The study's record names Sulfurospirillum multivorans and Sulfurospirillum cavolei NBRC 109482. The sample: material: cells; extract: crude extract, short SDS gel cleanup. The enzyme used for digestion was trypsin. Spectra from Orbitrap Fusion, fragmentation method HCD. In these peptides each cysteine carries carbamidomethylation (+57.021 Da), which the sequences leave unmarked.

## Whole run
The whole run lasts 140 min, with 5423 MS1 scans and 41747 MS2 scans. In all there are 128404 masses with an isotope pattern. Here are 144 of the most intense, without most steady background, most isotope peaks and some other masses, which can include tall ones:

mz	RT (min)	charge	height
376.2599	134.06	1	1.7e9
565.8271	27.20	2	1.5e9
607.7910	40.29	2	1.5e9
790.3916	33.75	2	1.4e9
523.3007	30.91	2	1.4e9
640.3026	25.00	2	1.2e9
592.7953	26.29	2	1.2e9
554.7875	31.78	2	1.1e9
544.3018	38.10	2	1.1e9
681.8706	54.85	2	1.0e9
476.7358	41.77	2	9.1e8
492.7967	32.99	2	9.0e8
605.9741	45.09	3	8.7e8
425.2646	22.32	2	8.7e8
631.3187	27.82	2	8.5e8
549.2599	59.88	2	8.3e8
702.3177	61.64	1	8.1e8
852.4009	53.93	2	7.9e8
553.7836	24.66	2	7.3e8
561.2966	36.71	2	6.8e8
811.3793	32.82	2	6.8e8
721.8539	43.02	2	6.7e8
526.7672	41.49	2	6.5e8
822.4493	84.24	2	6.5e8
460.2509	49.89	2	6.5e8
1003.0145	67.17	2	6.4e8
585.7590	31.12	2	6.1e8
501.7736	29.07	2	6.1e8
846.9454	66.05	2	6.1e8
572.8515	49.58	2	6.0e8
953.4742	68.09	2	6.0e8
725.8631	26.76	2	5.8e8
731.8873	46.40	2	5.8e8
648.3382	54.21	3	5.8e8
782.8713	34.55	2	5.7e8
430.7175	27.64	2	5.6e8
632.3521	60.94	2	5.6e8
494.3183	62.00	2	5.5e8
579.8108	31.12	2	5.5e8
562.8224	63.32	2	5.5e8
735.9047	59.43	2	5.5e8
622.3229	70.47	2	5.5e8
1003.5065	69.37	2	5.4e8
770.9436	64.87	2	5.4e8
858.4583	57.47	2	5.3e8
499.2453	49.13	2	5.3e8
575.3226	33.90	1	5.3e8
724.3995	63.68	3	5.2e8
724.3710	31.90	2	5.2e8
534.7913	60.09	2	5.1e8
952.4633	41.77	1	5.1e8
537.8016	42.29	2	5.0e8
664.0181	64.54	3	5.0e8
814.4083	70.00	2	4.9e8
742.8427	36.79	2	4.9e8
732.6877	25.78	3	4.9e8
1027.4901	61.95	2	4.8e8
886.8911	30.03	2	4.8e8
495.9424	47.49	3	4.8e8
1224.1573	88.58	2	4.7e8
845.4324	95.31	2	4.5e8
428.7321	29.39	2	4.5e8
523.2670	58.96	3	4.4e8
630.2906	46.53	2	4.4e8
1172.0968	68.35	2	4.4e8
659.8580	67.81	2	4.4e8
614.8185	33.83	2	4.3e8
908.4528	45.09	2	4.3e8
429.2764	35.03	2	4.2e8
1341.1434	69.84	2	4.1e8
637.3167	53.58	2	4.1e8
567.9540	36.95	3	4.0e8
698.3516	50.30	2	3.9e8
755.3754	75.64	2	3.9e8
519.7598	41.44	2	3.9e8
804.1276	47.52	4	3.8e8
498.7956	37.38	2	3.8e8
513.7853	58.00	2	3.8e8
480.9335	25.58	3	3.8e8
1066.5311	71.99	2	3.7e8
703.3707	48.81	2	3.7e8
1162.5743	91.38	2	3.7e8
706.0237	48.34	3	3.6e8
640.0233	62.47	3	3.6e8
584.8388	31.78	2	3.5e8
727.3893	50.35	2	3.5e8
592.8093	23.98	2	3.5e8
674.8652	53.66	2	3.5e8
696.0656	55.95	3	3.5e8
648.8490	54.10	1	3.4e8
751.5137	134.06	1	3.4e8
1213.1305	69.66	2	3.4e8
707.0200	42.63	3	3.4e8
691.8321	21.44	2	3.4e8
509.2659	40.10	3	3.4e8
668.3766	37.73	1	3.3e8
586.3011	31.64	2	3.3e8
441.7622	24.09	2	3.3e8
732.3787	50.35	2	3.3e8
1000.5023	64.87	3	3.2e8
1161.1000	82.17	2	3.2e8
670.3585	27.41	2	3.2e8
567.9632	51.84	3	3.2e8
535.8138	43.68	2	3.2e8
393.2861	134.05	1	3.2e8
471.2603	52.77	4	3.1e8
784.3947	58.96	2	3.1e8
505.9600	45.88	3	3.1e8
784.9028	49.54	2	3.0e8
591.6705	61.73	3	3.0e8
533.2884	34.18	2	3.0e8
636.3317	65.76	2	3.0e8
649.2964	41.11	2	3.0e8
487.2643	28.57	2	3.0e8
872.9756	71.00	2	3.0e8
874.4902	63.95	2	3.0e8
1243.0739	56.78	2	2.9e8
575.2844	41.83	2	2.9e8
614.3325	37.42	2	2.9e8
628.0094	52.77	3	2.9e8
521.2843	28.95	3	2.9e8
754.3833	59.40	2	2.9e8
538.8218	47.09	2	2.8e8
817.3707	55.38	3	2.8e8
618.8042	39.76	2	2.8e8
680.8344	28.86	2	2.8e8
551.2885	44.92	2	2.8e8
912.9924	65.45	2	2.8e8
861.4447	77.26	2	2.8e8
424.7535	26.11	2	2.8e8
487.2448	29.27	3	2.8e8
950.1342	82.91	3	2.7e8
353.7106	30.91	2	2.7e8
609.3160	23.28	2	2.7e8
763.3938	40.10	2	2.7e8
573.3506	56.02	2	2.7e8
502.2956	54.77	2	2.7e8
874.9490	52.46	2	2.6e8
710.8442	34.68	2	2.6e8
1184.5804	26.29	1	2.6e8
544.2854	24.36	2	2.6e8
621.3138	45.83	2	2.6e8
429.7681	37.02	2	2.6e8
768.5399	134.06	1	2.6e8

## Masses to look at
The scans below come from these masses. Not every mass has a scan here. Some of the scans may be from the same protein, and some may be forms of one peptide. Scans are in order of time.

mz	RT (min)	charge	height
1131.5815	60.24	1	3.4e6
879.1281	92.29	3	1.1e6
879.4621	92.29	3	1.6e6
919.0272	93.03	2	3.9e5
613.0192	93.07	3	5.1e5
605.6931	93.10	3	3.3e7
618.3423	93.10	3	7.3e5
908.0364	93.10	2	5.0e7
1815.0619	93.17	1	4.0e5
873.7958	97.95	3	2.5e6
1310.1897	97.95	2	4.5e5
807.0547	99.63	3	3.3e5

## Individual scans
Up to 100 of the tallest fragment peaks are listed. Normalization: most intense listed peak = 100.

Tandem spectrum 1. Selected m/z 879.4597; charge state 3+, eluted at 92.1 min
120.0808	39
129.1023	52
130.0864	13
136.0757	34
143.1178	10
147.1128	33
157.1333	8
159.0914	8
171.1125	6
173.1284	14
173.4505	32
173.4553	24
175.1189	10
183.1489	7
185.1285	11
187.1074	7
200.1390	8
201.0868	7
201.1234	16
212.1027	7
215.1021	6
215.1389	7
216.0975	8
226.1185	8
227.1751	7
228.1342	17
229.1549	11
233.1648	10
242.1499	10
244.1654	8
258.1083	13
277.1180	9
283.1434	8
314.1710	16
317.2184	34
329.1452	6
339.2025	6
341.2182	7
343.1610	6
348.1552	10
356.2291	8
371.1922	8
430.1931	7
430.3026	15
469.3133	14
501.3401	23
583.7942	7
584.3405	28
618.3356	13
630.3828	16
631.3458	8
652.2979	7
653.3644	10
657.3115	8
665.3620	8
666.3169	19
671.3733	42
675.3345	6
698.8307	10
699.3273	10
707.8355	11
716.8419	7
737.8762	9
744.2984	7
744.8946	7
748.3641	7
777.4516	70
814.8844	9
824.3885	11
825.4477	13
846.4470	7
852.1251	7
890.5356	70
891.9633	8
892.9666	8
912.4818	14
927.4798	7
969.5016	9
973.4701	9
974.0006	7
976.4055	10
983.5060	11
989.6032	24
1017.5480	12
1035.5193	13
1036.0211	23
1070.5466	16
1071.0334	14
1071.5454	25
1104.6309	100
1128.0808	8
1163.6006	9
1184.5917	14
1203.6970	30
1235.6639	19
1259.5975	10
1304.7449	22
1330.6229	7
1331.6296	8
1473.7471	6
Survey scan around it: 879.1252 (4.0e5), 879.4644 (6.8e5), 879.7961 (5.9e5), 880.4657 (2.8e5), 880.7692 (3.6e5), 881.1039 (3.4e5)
Potential peptides:
1. KLNLDSPGSGTNM[Oxidation]TVDVIFEALGIK selected as M+1	99%
Protein: TRAP transporter solute receptor, TAXI family (SMUL_0406, A0AA86DX76)
Fragment ions:
m/z 147.1128: y1
m/z 317.2184: y3
m/z 430.3026: y4
m/z 501.3401: y5
m/z 630.3828: y6
m/z 777.4516: y7
m/z 890.5356: y8
m/z 989.6032: y9
m/z 1104.6309: y10
m/z 1203.6970: y11
m/z 1304.7449: y12
m/z 356.2291: b3
m/z 469.3133: b4
m/z 584.3405: b5
m/z 671.3733: b6
m/z 825.4477: b8
m/z 912.4818: b9
m/z 969.5016: b10
m/z 1070.5466: b11
m/z 1184.5917: b12
m/z 1331.6296: b13
m/z 666.3169: b13 2+
m/z 716.8419: b14 2+
m/z 129.1023: y1-H2O
m/z 130.0864: y1-NH3
m/z 974.0006: y19-H2O 2+
m/z 339.2025: b3-NH3
m/z 653.3644: b6-H2O
m/z 583.7942: b12-H2O 2+
m/z 657.3115: b13-H2O 2+
m/z 707.8355: b14-H2O 2+
m/z 814.8844: b16-H2O 2+
m/z 143.1178: internal LG-CO
m/z 157.1333: internal AL-CO
m/z 171.1125: internal LG
m/z 173.1284: internal TV-CO
m/z 185.1285: internal AL
m/z 187.1074: internal VD-CO
m/z 200.1390: internal LN-CO
m/z 201.0868: internal EA
m/z 201.1234: internal TV
m/z 215.1021: internal VD
m/z 216.0975: internal TN
m/z 228.1342: internal LN
m/z 242.1499: internal ALG
m/z 277.1180: internal FE
m/z 314.1710: internal VDV
m/z 329.1452: internal SPGS
m/z 341.2182: internal LNL
m/z 343.1610: internal NLD
m/z 348.1552: internal FEA
m/z 371.1922: internal EALG
m/z 430.1931: internal NLDS
m/z 120.0808: imm F
m/z 1071.5454: b11 isotope

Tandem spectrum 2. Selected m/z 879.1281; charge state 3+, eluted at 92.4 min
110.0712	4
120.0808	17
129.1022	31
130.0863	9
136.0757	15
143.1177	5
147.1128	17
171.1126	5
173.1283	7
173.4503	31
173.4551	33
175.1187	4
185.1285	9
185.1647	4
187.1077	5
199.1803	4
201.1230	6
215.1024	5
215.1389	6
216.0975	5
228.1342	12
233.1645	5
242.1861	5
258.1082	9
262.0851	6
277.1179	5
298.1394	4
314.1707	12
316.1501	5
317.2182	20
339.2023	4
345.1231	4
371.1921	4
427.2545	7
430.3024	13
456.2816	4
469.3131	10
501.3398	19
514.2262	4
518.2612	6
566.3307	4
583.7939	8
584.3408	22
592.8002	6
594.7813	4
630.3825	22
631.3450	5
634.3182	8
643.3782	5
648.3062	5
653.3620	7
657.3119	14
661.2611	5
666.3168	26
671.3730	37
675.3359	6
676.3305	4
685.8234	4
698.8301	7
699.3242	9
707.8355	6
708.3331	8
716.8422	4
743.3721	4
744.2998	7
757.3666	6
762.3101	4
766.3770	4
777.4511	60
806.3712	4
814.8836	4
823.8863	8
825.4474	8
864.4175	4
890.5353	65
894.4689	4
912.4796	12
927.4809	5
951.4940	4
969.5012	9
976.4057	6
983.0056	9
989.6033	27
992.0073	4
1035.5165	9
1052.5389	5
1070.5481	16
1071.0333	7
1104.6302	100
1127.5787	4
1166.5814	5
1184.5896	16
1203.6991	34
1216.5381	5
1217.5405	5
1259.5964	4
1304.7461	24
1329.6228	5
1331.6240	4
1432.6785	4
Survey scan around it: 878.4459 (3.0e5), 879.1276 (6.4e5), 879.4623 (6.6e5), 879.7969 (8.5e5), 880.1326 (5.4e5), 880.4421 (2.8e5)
Potential peptides:
1. KLNLDSPGSGTNM[Oxidation]TVDVIFEALGIK	99%
Protein: TRAP transporter solute receptor, TAXI family (SMUL_0406, A0AA86DX76)
Fragment ions:
m/z 147.1128: y1
m/z 317.2182: y3
m/z 430.3024: y4
m/z 501.3398: y5
m/z 630.3825: y6
m/z 777.4511: y7
m/z 890.5353: y8
m/z 989.6033: y9
m/z 1104.6302: y10
m/z 1203.6991: y11
m/z 1304.7461: y12
m/z 983.0056: y19 2+
m/z 242.1861: b2
m/z 469.3131: b4
m/z 584.3408: b5
m/z 671.3730: b6
m/z 825.4474: b8
m/z 912.4796: b9
m/z 969.5012: b10
m/z 1070.5481: b11
m/z 1184.5896: b12
m/z 592.8002: b12 2+
m/z 1331.6240: b13
m/z 666.3168: b13 2+
m/z 1432.6785: b14
m/z 716.8422: b14 2+
m/z 766.3770: b15 2+
m/z 823.8863: b16 2+
m/z 129.1022: y1-H2O
m/z 130.0863: y1-NH3
m/z 339.2023: b3-NH3
m/z 566.3307: b5-H2O
m/z 653.3620: b6-H2O
m/z 894.4689: b9-H2O
m/z 951.4940: b10-H2O
m/z 1052.5389: b11-H2O
m/z 1166.5814: b12-H2O
m/z 583.7939: b12-H2O 2+
m/z 657.3119: b13-H2O 2+
m/z 707.8355: b14-H2O 2+
m/z 708.3331: b14-NH3 2+
m/z 757.3666: b15-H2O 2+
m/z 814.8836: b16-H2O 2+
m/z 864.4175: b17-H2O 2+
m/z 643.3782: a6
m/z 143.1177: internal LG-CO
m/z 171.1126: internal LG
m/z 173.1283: internal TV-CO
m/z 185.1285: internal AL
m/z 187.1077: internal VD-CO
m/z 201.1230: internal TV
m/z 215.1024: internal VD
m/z 216.0975: internal TN
m/z 228.1342: internal LN
m/z 262.0851: internal NM[Oxidation]
m/z 277.1179: internal FE
m/z 298.1394: internal LDS-H2O
m/z 314.1707: internal VDV
m/z 316.1501: internal LDS
m/z 371.1921: internal EALG
m/z 427.2545: internal VDVI
m/z 514.2262: internal PGSGTN
m/z 120.0808: imm F

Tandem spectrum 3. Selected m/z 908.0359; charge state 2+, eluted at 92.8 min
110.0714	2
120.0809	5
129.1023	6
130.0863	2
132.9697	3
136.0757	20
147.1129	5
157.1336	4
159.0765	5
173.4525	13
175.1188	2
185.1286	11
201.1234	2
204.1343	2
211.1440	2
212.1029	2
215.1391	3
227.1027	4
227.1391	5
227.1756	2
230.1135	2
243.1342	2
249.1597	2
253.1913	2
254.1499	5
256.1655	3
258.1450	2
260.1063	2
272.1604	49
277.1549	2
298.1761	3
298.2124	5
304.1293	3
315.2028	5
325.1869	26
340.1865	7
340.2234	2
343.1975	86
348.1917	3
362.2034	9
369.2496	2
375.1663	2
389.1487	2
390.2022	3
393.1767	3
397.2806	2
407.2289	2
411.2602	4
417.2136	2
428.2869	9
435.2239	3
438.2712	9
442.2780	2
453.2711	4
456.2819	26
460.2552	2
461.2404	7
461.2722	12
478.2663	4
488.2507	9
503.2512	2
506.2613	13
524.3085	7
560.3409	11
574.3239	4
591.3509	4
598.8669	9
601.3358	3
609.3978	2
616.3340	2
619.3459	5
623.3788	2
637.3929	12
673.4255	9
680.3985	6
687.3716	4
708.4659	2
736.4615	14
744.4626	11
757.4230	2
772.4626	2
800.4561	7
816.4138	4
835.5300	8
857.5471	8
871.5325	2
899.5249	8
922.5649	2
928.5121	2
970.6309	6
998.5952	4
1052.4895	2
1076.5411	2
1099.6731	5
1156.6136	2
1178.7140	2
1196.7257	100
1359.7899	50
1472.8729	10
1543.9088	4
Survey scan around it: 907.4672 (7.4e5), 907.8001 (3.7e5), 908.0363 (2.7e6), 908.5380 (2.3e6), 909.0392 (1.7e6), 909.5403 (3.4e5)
Potential peptides:
1. SAIAIYPELLALVVSQK	99%
Protein: TRAP transporter solute receptor, TAXI family (SMUL_0406, A0AA86DX76)
Fragment ions:
m/z 147.1129: y1
m/z 362.2034: y3
m/z 461.2722: y4
m/z 560.3409: y5
m/z 673.4255: y6
m/z 744.4626: y7
m/z 857.5471: y8
m/z 970.6309: y9
m/z 1099.6731: y10
m/z 1196.7257: y11
m/z 598.8669: y11 2+
m/z 1359.7899: y12
m/z 680.3985: y12 2+
m/z 1472.8729: y13
m/z 1543.9088: y14
m/z 772.4626: y14 2+
m/z 159.0765: b2
m/z 272.1604: b3
m/z 343.1975: b4
m/z 456.2819: b5
m/z 619.3459: b6
m/z 129.1023: y1-H2O
m/z 130.0863: y1-NH3
m/z 258.1450: y2-NH3
m/z 1178.7140: y11-H2O
m/z 254.1499: b3-H2O
m/z 325.1869: b4-H2O
m/z 438.2712: b5-H2O
m/z 601.3358: b6-H2O
m/z 315.2028: a4
m/z 428.2869: a5
m/z 591.3509: a6
m/z 899.5249: parent-NH3 2+
m/z 157.1336: internal AI-CO
m/z 185.1286: internal AI
m/z 215.1391: internal EL-CO
m/z 227.1027: internal PE
m/z 227.1756: internal LL
m/z 243.1342: internal EL
m/z 249.1597: internal IY-CO
m/z 256.1655: internal AIA
m/z 277.1549: internal IY
m/z 298.2124: internal IAI
m/z 340.1865: internal PEL
m/z 348.1917: internal AIY
m/z 369.2496: internal AIAI
m/z 397.2806: internal LALV
m/z 453.2711: internal PELL
m/z 503.2512: internal IYPE
m/z 524.3085: internal PELLA
m/z 637.3929: internal PELLAL
m/z 136.0757: imm Y

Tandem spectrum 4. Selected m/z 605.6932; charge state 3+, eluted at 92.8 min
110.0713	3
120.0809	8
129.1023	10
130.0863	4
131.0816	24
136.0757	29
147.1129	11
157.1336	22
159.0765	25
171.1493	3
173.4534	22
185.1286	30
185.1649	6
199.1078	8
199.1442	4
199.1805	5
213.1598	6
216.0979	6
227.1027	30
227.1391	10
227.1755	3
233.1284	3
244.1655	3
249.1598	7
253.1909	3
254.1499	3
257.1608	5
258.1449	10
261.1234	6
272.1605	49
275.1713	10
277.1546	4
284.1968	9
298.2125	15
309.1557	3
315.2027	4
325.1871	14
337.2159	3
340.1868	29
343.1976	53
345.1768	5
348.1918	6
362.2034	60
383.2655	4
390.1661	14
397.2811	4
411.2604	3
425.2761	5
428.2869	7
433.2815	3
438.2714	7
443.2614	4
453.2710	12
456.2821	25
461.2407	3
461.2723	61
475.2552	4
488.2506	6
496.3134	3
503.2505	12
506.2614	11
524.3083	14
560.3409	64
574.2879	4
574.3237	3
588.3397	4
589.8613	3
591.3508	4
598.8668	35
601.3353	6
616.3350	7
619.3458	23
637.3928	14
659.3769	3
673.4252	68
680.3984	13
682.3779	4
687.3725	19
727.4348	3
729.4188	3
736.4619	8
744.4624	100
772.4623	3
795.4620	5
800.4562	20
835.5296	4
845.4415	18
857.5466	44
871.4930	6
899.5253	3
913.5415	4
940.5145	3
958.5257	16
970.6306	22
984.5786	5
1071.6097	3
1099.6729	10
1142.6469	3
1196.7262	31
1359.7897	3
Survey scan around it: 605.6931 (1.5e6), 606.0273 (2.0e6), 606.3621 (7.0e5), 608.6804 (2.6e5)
Same neutral mass as scan 3, at another charge and at about the same time. The peaks in common include that scan's y8, y9, y10, y11, y11 2+, y12, y12 2+ and y14 2+.
Potential peptides:
1. SAIAIYPELLALVVSQK	99%
Protein: TRAP transporter solute receptor, TAXI family (SMUL_0406, A0AA86DX76)
Fragment ions:
m/z 147.1129: y1
m/z 275.1713: y2
m/z 362.2034: y3
m/z 461.2723: y4
m/z 560.3409: y5
m/z 673.4252: y6
m/z 337.2159: y6 2+
m/z 744.4624: y7
m/z 857.5466: y8
m/z 970.6306: y9
m/z 1099.6729: y10
m/z 1196.7262: y11
m/z 598.8668: y11 2+
m/z 1359.7897: y12
m/z 680.3984: y12 2+
m/z 772.4623: y14 2+
m/z 159.0765: b2
m/z 272.1605: b3
m/z 343.1976: b4
m/z 456.2821: b5
m/z 619.3458: b6
m/z 845.4415: b8
m/z 958.5257: b9
m/z 1071.6097: b10
m/z 1142.6469: b11
m/z 129.1023: y1-H2O
m/z 130.0863: y1-NH3
m/z 257.1608: y2-H2O
m/z 258.1449: y2-NH3
m/z 345.1768: y3-NH3
m/z 443.2614: y4-H2O
m/z 727.4348: y7-NH3
m/z 589.8613: y11-H2O 2+
m/z 254.1499: b3-H2O
m/z 325.1871: b4-H2O
m/z 438.2714: b5-H2O
m/z 601.3353: b6-H2O
m/z 940.5145: b9-H2O
m/z 131.0816: a2
m/z 244.1655: a3
m/z 315.2027: a4
m/z 428.2869: a5
m/z 591.3508: a6
m/z 157.1336: internal AI-CO
m/z 171.1493: internal VV-CO
m/z 185.1286: internal AI
m/z 185.1649: internal LV-CO
m/z 199.1078: internal PE-CO
m/z 199.1442: internal VV
m/z 199.1805: internal LL-CO
m/z 213.1598: internal LV
m/z 216.0979: internal SQ
m/z 227.1027: internal PE
m/z 227.1755: internal LL
m/z 233.1284: internal YP-CO
m/z 249.1598: internal IY-CO
m/z 261.1234: internal YP
m/z 277.1546: internal IY
m/z 284.1968: internal ALV
m/z 298.2125: internal IAI
m/z 340.1868: internal PEL
m/z 348.1918: internal AIY
m/z 383.2655: internal ALVV
m/z 390.1661: internal YPE
m/z 397.2811: internal LALV
m/z 453.2710: internal PELL
m/z 503.2505: internal IYPE
m/z 524.3083: internal PELLA
m/z 637.3928: internal PELLAL
m/z 136.0757: imm Y

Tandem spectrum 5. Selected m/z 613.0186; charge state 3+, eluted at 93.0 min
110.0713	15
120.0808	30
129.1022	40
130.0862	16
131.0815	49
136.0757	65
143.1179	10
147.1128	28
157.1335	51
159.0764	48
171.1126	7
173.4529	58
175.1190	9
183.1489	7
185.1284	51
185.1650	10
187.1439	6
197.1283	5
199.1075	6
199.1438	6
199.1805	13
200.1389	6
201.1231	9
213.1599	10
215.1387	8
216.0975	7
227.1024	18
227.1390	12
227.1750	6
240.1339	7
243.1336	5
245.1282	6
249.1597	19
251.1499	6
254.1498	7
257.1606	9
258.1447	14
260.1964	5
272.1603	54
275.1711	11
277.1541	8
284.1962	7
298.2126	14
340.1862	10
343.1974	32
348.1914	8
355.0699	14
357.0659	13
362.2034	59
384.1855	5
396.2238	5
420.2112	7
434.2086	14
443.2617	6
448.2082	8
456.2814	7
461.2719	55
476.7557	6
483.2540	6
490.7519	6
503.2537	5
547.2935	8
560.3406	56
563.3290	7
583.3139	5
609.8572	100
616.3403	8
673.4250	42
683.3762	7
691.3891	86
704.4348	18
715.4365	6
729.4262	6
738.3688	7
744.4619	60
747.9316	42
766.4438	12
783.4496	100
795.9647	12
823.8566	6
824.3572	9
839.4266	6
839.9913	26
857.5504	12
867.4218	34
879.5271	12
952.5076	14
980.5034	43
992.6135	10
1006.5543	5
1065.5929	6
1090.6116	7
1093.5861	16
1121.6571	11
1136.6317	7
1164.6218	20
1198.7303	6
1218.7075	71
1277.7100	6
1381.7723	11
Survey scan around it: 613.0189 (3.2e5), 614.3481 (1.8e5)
Compared with scan 4, the neutral mass is about 21.98 Da heavier. Shared peaks include scan 4's y1, y2, y3, y4, y5, y6, y7 and y8. Shifted by that mass: scan 4's b8 to 867.4218, b9 to 980.5034, b10 to 1093.5861, b11 to 1164.6218, y10 to 1121.6571.
Potential peptides:
1. SAIAIYPELLALVVSQK with a sodium ion in place of a proton (+21.982 Da) (unlocalised)	90%
Protein: TRAP transporter solute receptor, TAXI family (SMUL_0406, A0AA86DX76)
Fragment ions:
m/z 147.1128: y1
m/z 275.1711: y2
m/z 362.2034: y3
m/z 461.2719: y4
m/z 560.3406: y5
m/z 673.4250: y6
m/z 744.4619: y7
m/z 857.5504: y8
m/z 1121.6571: y10
m/z 1218.7075: y11
m/z 609.8572: y11 2+
m/z 1381.7723: y12
m/z 691.3891: y12 2+
m/z 747.9316: y13 2+
m/z 783.4496: y14 2+
m/z 839.9913: y15 2+
m/z 159.0764: b2
m/z 272.1603: b3
m/z 343.1974: b4
m/z 456.2814: b5
m/z 867.4218: b8
m/z 980.5034: b9
m/z 1093.5861: b10
m/z 1164.6218: b11
m/z 1277.7100: b12
m/z 129.1022: y1-H2O
m/z 130.0862: y1-NH3
m/z 257.1606: y2-H2O
m/z 258.1447: y2-NH3
m/z 443.2617: y4-H2O
m/z 254.1498: b3-H2O
m/z 131.0815: a2
m/z 839.4266: a8
m/z 952.5076: a9
m/z 1065.5929: a10
m/z 1136.6317: a11
m/z 157.1335: internal AI-CO
m/z 185.1284: internal AI
m/z 185.1650: internal LV-CO
m/z 199.1438: internal VV
m/z 199.1805: internal LL-CO
m/z 213.1599: internal LV
m/z 216.0975: internal SQ
m/z 227.1750: internal LL
m/z 249.1597: internal IY-CO
m/z 277.1541: internal IY
m/z 284.1962: internal ALV
m/z 298.2126: internal IAI
m/z 348.1914: internal AIY
m/z 136.0757: imm Y

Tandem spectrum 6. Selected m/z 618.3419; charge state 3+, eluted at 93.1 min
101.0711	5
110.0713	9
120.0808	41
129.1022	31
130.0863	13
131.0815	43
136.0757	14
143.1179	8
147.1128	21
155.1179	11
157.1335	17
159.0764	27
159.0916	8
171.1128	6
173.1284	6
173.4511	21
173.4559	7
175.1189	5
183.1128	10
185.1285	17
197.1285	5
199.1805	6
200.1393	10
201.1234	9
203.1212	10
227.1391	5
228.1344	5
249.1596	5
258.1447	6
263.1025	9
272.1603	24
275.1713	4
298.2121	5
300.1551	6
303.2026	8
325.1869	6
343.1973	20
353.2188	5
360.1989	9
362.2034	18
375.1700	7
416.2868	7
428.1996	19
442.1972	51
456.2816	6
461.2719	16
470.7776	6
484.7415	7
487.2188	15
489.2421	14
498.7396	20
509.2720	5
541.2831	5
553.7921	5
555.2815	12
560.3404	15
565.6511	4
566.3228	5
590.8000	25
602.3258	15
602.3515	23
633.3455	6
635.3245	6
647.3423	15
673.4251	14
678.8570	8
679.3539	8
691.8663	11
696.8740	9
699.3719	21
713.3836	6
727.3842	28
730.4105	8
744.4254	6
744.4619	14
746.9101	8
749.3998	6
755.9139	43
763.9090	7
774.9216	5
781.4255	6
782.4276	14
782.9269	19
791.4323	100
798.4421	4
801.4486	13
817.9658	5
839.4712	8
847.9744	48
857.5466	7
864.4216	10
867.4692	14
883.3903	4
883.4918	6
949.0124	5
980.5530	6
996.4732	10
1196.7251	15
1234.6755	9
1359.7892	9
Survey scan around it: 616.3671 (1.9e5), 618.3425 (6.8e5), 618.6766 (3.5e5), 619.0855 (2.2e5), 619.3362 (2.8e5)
Compared with scan 4, the neutral mass is about 37.95 Da heavier. Recurring here: that scan's y1, y2, y3, y4, y5, y6, y7 and y8. Shifted by that mass, divided by the ion's charge: that scan's b8 to 883.3903, b9 to 996.4732, y11 to 1234.6755, y12 2+ to 699.3719, y14 2+ to 791.4323.
Potential peptides:
1. SAIAIYPELLALVVSQK with a calcium ion in place of two protons (+37.947 Da); the site is not settled	90%
Protein: TRAP transporter solute receptor, TAXI family (SMUL_0406, A0AA86DX76)
Fragment ions:
m/z 147.1128: y1
m/z 275.1713: y2
m/z 362.2034: y3
m/z 461.2719: y4
m/z 560.3404: y5
m/z 673.4251: y6
m/z 744.4619: y7
m/z 857.5466: y8
m/z 1234.6755: y11
m/z 699.3719: y12 2+
m/z 755.9139: y13 2+
m/z 791.4323: y14 2+
m/z 847.9744: y15 2+
m/z 565.6511: y15 3+
m/z 883.4918: y16 2+
m/z 159.0764: b2
m/z 272.1603: b3
m/z 343.1973: b4
m/z 456.2816: b5
m/z 883.3903: b8
m/z 996.4732: b9
m/z 129.1022: y1-H2O
m/z 130.0863: y1-NH3
m/z 258.1447: y2-NH3
m/z 746.9101: y13-H2O 2+
m/z 782.4276: y14-H2O 2+
m/z 325.1869: b4-H2O
m/z 131.0815: a2
m/z 157.1335: internal AI-CO
m/z 185.1285: internal AI
m/z 298.2121: internal IAI
m/z 101.0711: imm Q
m/z 136.0757: imm Y
m/z 782.9269: y14-H2O 2+ isotope

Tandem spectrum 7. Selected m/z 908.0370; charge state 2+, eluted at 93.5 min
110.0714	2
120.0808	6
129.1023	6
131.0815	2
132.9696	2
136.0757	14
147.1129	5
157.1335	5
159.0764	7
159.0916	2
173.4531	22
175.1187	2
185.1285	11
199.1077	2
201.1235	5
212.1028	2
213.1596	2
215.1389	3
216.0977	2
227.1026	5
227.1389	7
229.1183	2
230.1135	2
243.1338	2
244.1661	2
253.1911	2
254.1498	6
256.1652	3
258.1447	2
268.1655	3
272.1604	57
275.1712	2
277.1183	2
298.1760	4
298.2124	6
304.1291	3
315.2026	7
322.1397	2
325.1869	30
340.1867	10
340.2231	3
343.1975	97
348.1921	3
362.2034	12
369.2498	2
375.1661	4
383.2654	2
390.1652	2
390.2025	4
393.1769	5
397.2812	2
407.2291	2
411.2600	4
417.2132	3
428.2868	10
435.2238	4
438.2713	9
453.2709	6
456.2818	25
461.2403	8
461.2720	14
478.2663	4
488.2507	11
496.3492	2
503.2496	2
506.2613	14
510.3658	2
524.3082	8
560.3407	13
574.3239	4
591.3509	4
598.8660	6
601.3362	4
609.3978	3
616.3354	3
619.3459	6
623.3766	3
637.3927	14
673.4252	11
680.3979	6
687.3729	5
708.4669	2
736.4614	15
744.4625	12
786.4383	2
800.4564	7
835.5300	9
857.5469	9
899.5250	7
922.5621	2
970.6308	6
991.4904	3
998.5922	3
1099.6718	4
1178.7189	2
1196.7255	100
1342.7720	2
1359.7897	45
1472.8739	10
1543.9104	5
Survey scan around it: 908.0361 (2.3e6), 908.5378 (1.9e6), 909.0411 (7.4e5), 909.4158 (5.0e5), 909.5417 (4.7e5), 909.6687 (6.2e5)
Same neutral mass as scan 4, at another charge. Shared peaks include scan 4's y7, y8, y9, y10, y11, y11 2+, y12 and y12 2+.
Potential peptides:
1. SAIAIYPELLALVVSQK	99%
Protein: TRAP transporter solute receptor, TAXI family (SMUL_0406, A0AA86DX76)
Fragment ions:
m/z 147.1129: y1
m/z 275.1712: y2
m/z 362.2034: y3
m/z 461.2720: y4
m/z 560.3407: y5
m/z 673.4252: y6
m/z 744.4625: y7
m/z 857.5469: y8
m/z 970.6308: y9
m/z 1099.6718: y10
m/z 1196.7255: y11
m/z 598.8660: y11 2+
m/z 1359.7897: y12
m/z 680.3979: y12 2+
m/z 1472.8739: y13
m/z 1543.9104: y14
m/z 159.0764: b2
m/z 272.1604: b3
m/z 343.1975: b4
m/z 456.2818: b5
m/z 619.3459: b6
m/z 129.1023: y1-H2O
m/z 258.1447: y2-NH3
m/z 1178.7189: y11-H2O
m/z 1342.7720: y12-NH3
m/z 254.1498: b3-H2O
m/z 325.1869: b4-H2O
m/z 438.2713: b5-H2O
m/z 601.3362: b6-H2O
m/z 131.0815: a2
m/z 244.1661: a3
m/z 315.2026: a4
m/z 428.2868: a5
m/z 591.3509: a6
m/z 899.5250: parent-NH3 2+
m/z 157.1335: internal AI-CO
m/z 185.1285: internal AI
m/z 199.1077: internal PE-CO
m/z 213.1596: internal LV
m/z 215.1389: internal EL-CO
m/z 216.0977: internal SQ
m/z 227.1026: internal PE
m/z 243.1338: internal EL
m/z 256.1652: internal AIA
m/z 298.2124: internal IAI
m/z 340.1867: internal PEL
m/z 348.1921: internal AIY
m/z 369.2498: internal AIAI
m/z 383.2654: internal ALVV
m/z 390.1652: internal YPE
m/z 397.2812: internal LALV
m/z 453.2709: internal PELL
m/z 503.2496: internal IYPE
m/z 524.3082: internal PELLA
m/z 637.3927: internal PELLAL
m/z 136.0757: imm Y

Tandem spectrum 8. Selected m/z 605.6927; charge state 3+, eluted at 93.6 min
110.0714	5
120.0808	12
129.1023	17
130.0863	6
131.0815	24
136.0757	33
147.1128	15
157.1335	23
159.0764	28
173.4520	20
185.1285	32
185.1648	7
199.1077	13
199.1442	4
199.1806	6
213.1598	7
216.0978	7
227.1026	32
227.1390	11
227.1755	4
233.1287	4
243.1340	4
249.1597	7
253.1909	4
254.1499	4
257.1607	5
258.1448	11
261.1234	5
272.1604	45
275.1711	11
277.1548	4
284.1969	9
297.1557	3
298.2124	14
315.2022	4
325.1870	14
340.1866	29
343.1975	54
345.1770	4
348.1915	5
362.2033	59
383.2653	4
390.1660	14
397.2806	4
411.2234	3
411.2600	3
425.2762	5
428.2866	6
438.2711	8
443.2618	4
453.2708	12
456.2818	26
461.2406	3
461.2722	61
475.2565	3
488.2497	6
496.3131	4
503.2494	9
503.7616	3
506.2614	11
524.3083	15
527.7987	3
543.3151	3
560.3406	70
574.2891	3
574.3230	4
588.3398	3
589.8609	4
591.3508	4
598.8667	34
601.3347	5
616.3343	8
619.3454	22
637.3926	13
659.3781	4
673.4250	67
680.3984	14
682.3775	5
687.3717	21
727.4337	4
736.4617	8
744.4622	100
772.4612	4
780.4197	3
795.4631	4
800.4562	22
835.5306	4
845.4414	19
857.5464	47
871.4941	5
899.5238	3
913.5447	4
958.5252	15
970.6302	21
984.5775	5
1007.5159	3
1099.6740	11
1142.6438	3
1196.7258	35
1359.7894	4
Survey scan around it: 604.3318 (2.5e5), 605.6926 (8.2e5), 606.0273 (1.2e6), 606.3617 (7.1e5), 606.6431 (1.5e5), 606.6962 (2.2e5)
The same neutral mass as scan 3, in a different charge state. Recurring here: that scan's y8, y9, y10, y11, y11 2+, y12, y12 2+ and y14 2+.
Potential peptides:
1. SAIAIYPELLALVVSQK	99%
Protein: TRAP transporter solute receptor, TAXI family (SMUL_0406, A0AA86DX76)
Fragment ions:
m/z 147.1128: y1
m/z 275.1711: y2
m/z 362.2033: y3
m/z 461.2722: y4
m/z 560.3406: y5
m/z 673.4250: y6
m/z 744.4622: y7
m/z 857.5464: y8
m/z 970.6302: y9
m/z 1099.6740: y10
m/z 1196.7258: y11
m/z 598.8667: y11 2+
m/z 1359.7894: y12
m/z 680.3984: y12 2+
m/z 772.4612: y14 2+
m/z 159.0764: b2
m/z 272.1604: b3
m/z 343.1975: b4
m/z 456.2818: b5
m/z 619.3454: b6
m/z 845.4414: b8
m/z 958.5252: b9
m/z 1142.6438: b11
m/z 129.1023: y1-H2O
m/z 130.0863: y1-NH3
m/z 257.1607: y2-H2O
m/z 258.1448: y2-NH3
m/z 345.1770: y3-NH3
m/z 443.2618: y4-H2O
m/z 543.3151: y5-NH3
m/z 727.4337: y7-NH3
m/z 589.8609: y11-H2O 2+
m/z 254.1499: b3-H2O
m/z 325.1870: b4-H2O
m/z 438.2711: b5-H2O
m/z 601.3347: b6-H2O
m/z 131.0815: a2
m/z 315.2022: a4
m/z 428.2866: a5
m/z 591.3508: a6
m/z 157.1335: internal AI-CO
m/z 185.1285: internal AI
m/z 185.1648: internal LV-CO
m/z 199.1077: internal PE-CO
m/z 199.1442: internal VV
m/z 199.1806: internal LL-CO
m/z 213.1598: internal LV
m/z 216.0978: internal SQ
m/z 227.1026: internal PE
m/z 227.1755: internal LL
m/z 233.1287: internal YP-CO
m/z 243.1340: internal EL
m/z 249.1597: internal IY-CO
m/z 261.1234: internal YP
m/z 277.1548: internal IY
m/z 284.1969: internal ALV
m/z 298.2124: internal IAI
m/z 340.1866: internal PEL
m/z 348.1915: internal AIY
m/z 383.2653: internal ALVV
m/z 390.1660: internal YPE
m/z 397.2806: internal LALV
m/z 453.2708: internal PELL
m/z 503.2494: internal IYPE
m/z 524.3083: internal PELLA
m/z 637.3926: internal PELLAL
m/z 136.0757: imm Y

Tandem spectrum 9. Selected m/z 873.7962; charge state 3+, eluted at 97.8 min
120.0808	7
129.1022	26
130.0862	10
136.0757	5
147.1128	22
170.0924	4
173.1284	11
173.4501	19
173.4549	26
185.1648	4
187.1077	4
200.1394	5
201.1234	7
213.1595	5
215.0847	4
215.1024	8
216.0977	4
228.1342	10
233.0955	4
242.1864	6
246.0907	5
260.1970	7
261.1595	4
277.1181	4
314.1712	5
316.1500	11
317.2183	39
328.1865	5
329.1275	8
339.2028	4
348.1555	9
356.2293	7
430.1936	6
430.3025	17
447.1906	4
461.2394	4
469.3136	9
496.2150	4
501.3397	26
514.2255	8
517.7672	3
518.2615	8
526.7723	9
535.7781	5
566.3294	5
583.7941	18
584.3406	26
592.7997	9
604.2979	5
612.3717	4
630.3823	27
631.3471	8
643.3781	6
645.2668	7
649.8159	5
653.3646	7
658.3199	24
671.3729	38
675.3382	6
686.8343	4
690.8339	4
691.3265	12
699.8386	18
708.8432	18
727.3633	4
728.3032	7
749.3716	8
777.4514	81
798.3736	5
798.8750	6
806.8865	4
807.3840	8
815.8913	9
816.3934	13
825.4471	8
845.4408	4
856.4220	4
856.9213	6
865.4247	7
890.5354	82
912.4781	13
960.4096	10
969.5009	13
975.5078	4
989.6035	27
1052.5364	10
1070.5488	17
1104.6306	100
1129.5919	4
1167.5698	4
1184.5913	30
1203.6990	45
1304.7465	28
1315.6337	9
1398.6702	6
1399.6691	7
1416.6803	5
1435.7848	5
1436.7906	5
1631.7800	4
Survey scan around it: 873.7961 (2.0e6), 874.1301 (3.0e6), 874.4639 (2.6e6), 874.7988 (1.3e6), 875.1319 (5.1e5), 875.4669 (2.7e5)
Relative to scan 2, the neutral mass is about 16.00 Da lighter. Shared peaks include that scan's y5, y6, y7, y8, y9, y10, y11 and y12. Moved by the same mass, divided by the ion's charge: that scan's b13 to 1315.6337, b13 2+ to 658.3199, b14 to 1416.6803, b14 2+ to 708.8432, b16 2+ to 815.8913.
Potential peptides:
1. KLNLDSPGSGTNMTVDVIFEALGIK	99%
Protein: TRAP transporter solute receptor, TAXI family (SMUL_0406, A0AA86DX76)
Fragment ions:
m/z 147.1128: y1
m/z 260.1970: y2
m/z 317.2183: y3
m/z 430.3025: y4
m/z 501.3397: y5
m/z 630.3823: y6
m/z 777.4514: y7
m/z 890.5354: y8
m/z 989.6035: y9
m/z 1104.6306: y10
m/z 1203.6990: y11
m/z 1304.7465: y12
m/z 1435.7848: y13
m/z 242.1864: b2
m/z 356.2293: b3
m/z 469.3136: b4
m/z 584.3406: b5
m/z 671.3729: b6
m/z 825.4471: b8
m/z 912.4781: b9
m/z 969.5009: b10
m/z 1070.5488: b11
m/z 535.7781: b11 2+
m/z 1184.5913: b12
m/z 592.7997: b12 2+
m/z 1315.6337: b13
m/z 658.3199: b13 2+
m/z 1416.6803: b14
m/z 708.8432: b14 2+
m/z 815.8913: b16 2+
m/z 865.4247: b17 2+
m/z 129.1022: y1-H2O
m/z 130.0862: y1-NH3
m/z 612.3717: y6-H2O
m/z 845.4408: y16-H2O 2+
m/z 339.2028: b3-NH3
m/z 566.3294: b5-H2O
m/z 653.3646: b6-H2O
m/z 1052.5364: b11-H2O
m/z 526.7723: b11-H2O 2+
m/z 1167.5698: b12-NH3
m/z 583.7941: b12-H2O 2+
m/z 1398.6702: b14-H2O
m/z 699.8386: b14-H2O 2+
m/z 749.3716: b15-H2O 2+
m/z 806.8865: b16-H2O 2+
m/z 807.3840: b16-NH3 2+
m/z 856.4220: b17-H2O 2+
m/z 643.3781: a6
m/z 173.1284: internal TV-CO
m/z 185.1648: internal VI-CO
m/z 187.1077: internal VD-CO
m/z 200.1394: internal LN-CO
m/z 201.1234: internal TV
m/z 213.1595: internal VI
m/z 215.0847: internal MT-H2O
m/z 215.1024: internal VD
m/z 216.0977: internal TN
m/z 228.1342: internal LN
m/z 233.0955: internal MT
m/z 246.0907: internal NM
m/z 261.1595: internal IF
m/z 277.1181: internal FE
m/z 314.1712: internal VDV
m/z 316.1500: internal LDS
m/z 328.1865: internal DVI
m/z 348.1555: internal FEA
m/z 430.1936: internal NLDS
m/z 447.1906: internal MTVD
m/z 461.2394: internal IFEA
m/z 514.2255: internal PGSGTN
m/z 120.0808: imm F
m/z 816.3934: b16 2+ isotope
m/z 856.9213: b17-H2O 2+ isotope
m/z 1399.6691: b14-H2O isotope
m/z 1436.7906: y13 isotope

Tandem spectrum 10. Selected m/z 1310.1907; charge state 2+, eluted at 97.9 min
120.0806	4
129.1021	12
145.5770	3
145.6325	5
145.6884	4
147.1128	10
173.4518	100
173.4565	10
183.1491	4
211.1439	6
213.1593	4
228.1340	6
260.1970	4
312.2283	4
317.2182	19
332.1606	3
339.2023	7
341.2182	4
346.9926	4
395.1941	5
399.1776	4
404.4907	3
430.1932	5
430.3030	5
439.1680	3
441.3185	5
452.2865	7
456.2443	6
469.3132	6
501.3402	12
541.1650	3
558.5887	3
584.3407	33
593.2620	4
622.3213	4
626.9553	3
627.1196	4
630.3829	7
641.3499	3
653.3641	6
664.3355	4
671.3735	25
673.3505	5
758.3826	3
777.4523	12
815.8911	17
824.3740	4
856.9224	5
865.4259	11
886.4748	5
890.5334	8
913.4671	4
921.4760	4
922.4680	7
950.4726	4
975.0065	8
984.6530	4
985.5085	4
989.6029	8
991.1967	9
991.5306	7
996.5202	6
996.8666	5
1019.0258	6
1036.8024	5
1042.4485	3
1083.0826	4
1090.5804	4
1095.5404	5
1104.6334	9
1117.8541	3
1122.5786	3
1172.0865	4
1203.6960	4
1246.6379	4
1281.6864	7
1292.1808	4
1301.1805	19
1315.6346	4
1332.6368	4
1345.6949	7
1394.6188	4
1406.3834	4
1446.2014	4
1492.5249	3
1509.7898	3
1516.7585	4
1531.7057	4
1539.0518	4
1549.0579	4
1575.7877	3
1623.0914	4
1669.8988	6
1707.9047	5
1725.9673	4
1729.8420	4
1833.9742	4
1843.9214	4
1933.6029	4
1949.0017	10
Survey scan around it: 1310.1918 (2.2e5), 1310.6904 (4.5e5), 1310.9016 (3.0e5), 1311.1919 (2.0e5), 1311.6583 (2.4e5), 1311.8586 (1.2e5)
The same neutral mass as scan 9, at another charge and at about the same time. Recurring here: scan 9's y4, y5, y6, y7, y8, y9, y10 and y11.
Potential peptides:
1. KLNLDSPGSGTNMTVDVIFEALGIK	99%
Protein: TRAP transporter solute receptor, TAXI family (SMUL_0406, A0AA86DX76)
Fragment ions:
m/z 147.1128: y1
m/z 260.1970: y2
m/z 317.2182: y3
m/z 430.3030: y4
m/z 501.3402: y5
m/z 630.3829: y6
m/z 777.4523: y7
m/z 890.5334: y8
m/z 989.6029: y9
m/z 1104.6334: y10
m/z 1203.6960: y11
m/z 1707.9047: y16
m/z 1949.0017: y19
m/z 975.0065: y19 2+
m/z 469.3132: b4
m/z 584.3407: b5
m/z 671.3735: b6
m/z 1315.6346: b13
m/z 758.3826: b15 2+
m/z 815.8911: b16 2+
m/z 1729.8420: b17
m/z 865.4259: b17 2+
m/z 1095.5404: b21 2+
m/z 129.1021: y1-H2O
m/z 339.2023: b3-NH3
m/z 452.2865: b4-NH3
m/z 653.3641: b6-H2O
m/z 1172.0865: b23-NH3 2+
m/z 441.3185: a4
m/z 1301.1805: parent-H2O 2+
m/z 213.1593: internal VI
m/z 228.1340: internal LN
m/z 341.2182: internal LNL
m/z 430.1932: internal NLDS
m/z 456.2443: internal LNLD
m/z 120.0806: imm F

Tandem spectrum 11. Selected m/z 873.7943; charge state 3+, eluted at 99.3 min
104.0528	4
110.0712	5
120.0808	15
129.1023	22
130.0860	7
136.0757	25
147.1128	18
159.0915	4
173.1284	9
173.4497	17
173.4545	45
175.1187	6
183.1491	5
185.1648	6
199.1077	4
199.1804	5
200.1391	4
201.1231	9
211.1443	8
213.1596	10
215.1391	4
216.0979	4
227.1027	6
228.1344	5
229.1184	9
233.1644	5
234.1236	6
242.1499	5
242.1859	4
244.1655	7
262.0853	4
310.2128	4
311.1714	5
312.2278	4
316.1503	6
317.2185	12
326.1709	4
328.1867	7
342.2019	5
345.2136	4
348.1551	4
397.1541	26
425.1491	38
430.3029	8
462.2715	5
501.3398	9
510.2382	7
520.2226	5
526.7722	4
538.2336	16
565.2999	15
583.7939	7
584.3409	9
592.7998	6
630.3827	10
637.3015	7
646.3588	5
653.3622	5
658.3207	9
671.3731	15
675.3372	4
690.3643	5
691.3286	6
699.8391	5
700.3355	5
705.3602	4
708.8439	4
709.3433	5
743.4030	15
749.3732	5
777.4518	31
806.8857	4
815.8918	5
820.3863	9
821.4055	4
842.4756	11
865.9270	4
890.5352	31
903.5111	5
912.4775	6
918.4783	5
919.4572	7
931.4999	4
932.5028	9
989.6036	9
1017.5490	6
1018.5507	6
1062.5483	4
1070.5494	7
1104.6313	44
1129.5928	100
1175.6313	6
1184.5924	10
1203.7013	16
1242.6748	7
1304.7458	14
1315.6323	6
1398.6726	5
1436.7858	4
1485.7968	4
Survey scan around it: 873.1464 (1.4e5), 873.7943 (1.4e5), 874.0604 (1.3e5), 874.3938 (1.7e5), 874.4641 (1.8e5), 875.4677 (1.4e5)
The same precursor as scan 9. Recurring here: that scan's y5, y6, y7, y8, y9, y10, y11 and y12.
Potential peptides:
1. KLNLDSPGSGTNMTVDVIFEALGIK	99%
Protein: TRAP transporter solute receptor, TAXI family (SMUL_0406, A0AA86DX76)
Fragment ions:
m/z 147.1128: y1
m/z 317.2185: y3
m/z 430.3029: y4
m/z 501.3398: y5
m/z 630.3827: y6
m/z 777.4518: y7
m/z 890.5352: y8
m/z 989.6036: y9
m/z 1104.6313: y10
m/z 1203.7013: y11
m/z 1304.7458: y12
m/z 242.1859: b2
m/z 584.3409: b5
m/z 671.3731: b6
m/z 912.4775: b9
m/z 1070.5494: b11
m/z 1184.5924: b12
m/z 592.7998: b12 2+
m/z 1315.6323: b13
m/z 658.3207: b13 2+
m/z 708.8439: b14 2+
m/z 815.8918: b16 2+
m/z 129.1023: y1-H2O
m/z 130.0860: y1-NH3
m/z 653.3622: b6-H2O
m/z 526.7722: b11-H2O 2+
m/z 583.7939: b12-H2O 2+
m/z 1398.6726: b14-H2O
m/z 699.8391: b14-H2O 2+
m/z 700.3355: b14-NH3 2+
m/z 749.3732: b15-H2O 2+
m/z 806.8857: b16-H2O 2+
m/z 242.1499: internal ALG
m/z 316.1503: internal LDS
m/z 328.1867: internal DVI
m/z 348.1551: internal FEA
m/z 104.0528: imm M
m/z 120.0808: imm F
m/z 709.3433: b14 2+ isotope

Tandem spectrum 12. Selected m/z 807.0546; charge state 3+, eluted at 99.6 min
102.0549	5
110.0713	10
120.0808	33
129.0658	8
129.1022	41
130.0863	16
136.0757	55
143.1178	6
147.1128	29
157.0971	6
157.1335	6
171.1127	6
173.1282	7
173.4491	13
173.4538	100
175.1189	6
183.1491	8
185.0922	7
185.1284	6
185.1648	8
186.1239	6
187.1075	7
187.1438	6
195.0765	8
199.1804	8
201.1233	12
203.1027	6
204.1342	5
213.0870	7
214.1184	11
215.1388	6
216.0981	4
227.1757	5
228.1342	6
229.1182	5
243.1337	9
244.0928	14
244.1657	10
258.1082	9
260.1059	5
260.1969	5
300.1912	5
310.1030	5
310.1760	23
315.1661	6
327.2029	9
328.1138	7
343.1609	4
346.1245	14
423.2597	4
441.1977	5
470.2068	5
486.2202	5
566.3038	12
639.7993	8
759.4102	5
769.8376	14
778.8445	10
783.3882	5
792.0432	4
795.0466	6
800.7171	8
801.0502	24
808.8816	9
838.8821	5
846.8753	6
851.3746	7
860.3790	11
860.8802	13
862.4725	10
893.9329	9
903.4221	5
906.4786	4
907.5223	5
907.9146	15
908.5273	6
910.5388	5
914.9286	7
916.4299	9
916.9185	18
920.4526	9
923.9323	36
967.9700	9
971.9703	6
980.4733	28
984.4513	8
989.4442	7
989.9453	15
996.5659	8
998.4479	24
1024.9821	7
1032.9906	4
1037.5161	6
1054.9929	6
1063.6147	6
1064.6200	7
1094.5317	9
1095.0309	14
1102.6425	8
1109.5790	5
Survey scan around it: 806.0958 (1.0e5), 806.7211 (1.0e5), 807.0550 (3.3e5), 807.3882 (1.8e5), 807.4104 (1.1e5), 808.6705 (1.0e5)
Potential peptides:
1. AGELDFGISQSDTAYQAFKGEGK	90%
Protein: TRAP transporter solute receptor, TAXI family (SMUL_0406, A0AA86DX76)
Fragment ions:
m/z 147.1128: y1
m/z 204.1342: y2
m/z 808.8816: y15 2+
m/z 893.9329: y17 2+
m/z 1024.9821: y19 2+
m/z 129.0658: b2
m/z 258.1082: b3
m/z 486.2202: b5
m/z 129.1022: y1-H2O
m/z 130.0863: y1-NH3
m/z 186.1239: y2-H2O
m/z 187.1075: y2-NH3
m/z 315.1661: y3-H2O
m/z 801.0502: parent-H2O 3+
m/z 244.0928: internal GEG
m/z 102.0549: imm E
m/z 120.0808: imm F
m/z 136.0757: imm Y

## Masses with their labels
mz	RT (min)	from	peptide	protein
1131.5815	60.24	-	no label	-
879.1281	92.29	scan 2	KLNLDSPGSGTNM[Oxidation]TVDVIFEALGIK	TRAP transporter solute receptor, TAXI family (A0AA86DX76)
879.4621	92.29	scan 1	KLNLDSPGSGTNM[Oxidation]TVDVIFEALGIK selected as M+1	TRAP transporter solute receptor, TAXI family (A0AA86DX76)
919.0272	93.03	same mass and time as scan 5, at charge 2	SAIAIYPELLALVVSQK and a sodium ion in place of a proton (+21.982 Da), position not fixed by the fragments	TRAP transporter solute receptor, TAXI family (A0AA86DX76)
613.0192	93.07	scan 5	SAIAIYPELLALVVSQK + a sodium ion in place of a proton (+21.982 Da) (site open)	TRAP transporter solute receptor, TAXI family (A0AA86DX76)
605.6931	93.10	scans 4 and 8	SAIAIYPELLALVVSQK	TRAP transporter solute receptor, TAXI family (A0AA86DX76)
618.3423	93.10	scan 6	SAIAIYPELLALVVSQK, carrying a calcium ion in place of two protons (+37.947 Da) at an undetermined site	TRAP transporter solute receptor, TAXI family (A0AA86DX76)
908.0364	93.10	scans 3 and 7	SAIAIYPELLALVVSQK	TRAP transporter solute receptor, TAXI family (A0AA86DX76)
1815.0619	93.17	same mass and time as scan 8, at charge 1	SAIAIYPELLALVVSQK	TRAP transporter solute receptor, TAXI family (A0AA86DX76)
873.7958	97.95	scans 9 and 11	KLNLDSPGSGTNMTVDVIFEALGIK	TRAP transporter solute receptor, TAXI family (A0AA86DX76)
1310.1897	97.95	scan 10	KLNLDSPGSGTNMTVDVIFEALGIK	TRAP transporter solute receptor, TAXI family (A0AA86DX76)
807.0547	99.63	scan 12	AGELDFGISQSDTAYQAFKGEGK	TRAP transporter solute receptor, TAXI family (A0AA86DX76)

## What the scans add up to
- Scans 1, 2, 3, 4, 5, 6, 7, 8, 9, 10, 11 and 12: 3 peptides of TRAP transporter solute receptor, TAXI family (SMUL_0406, A0AA86DX76). These scans cover residues 74-96, 108-124 and 137-161 of its 317 residues.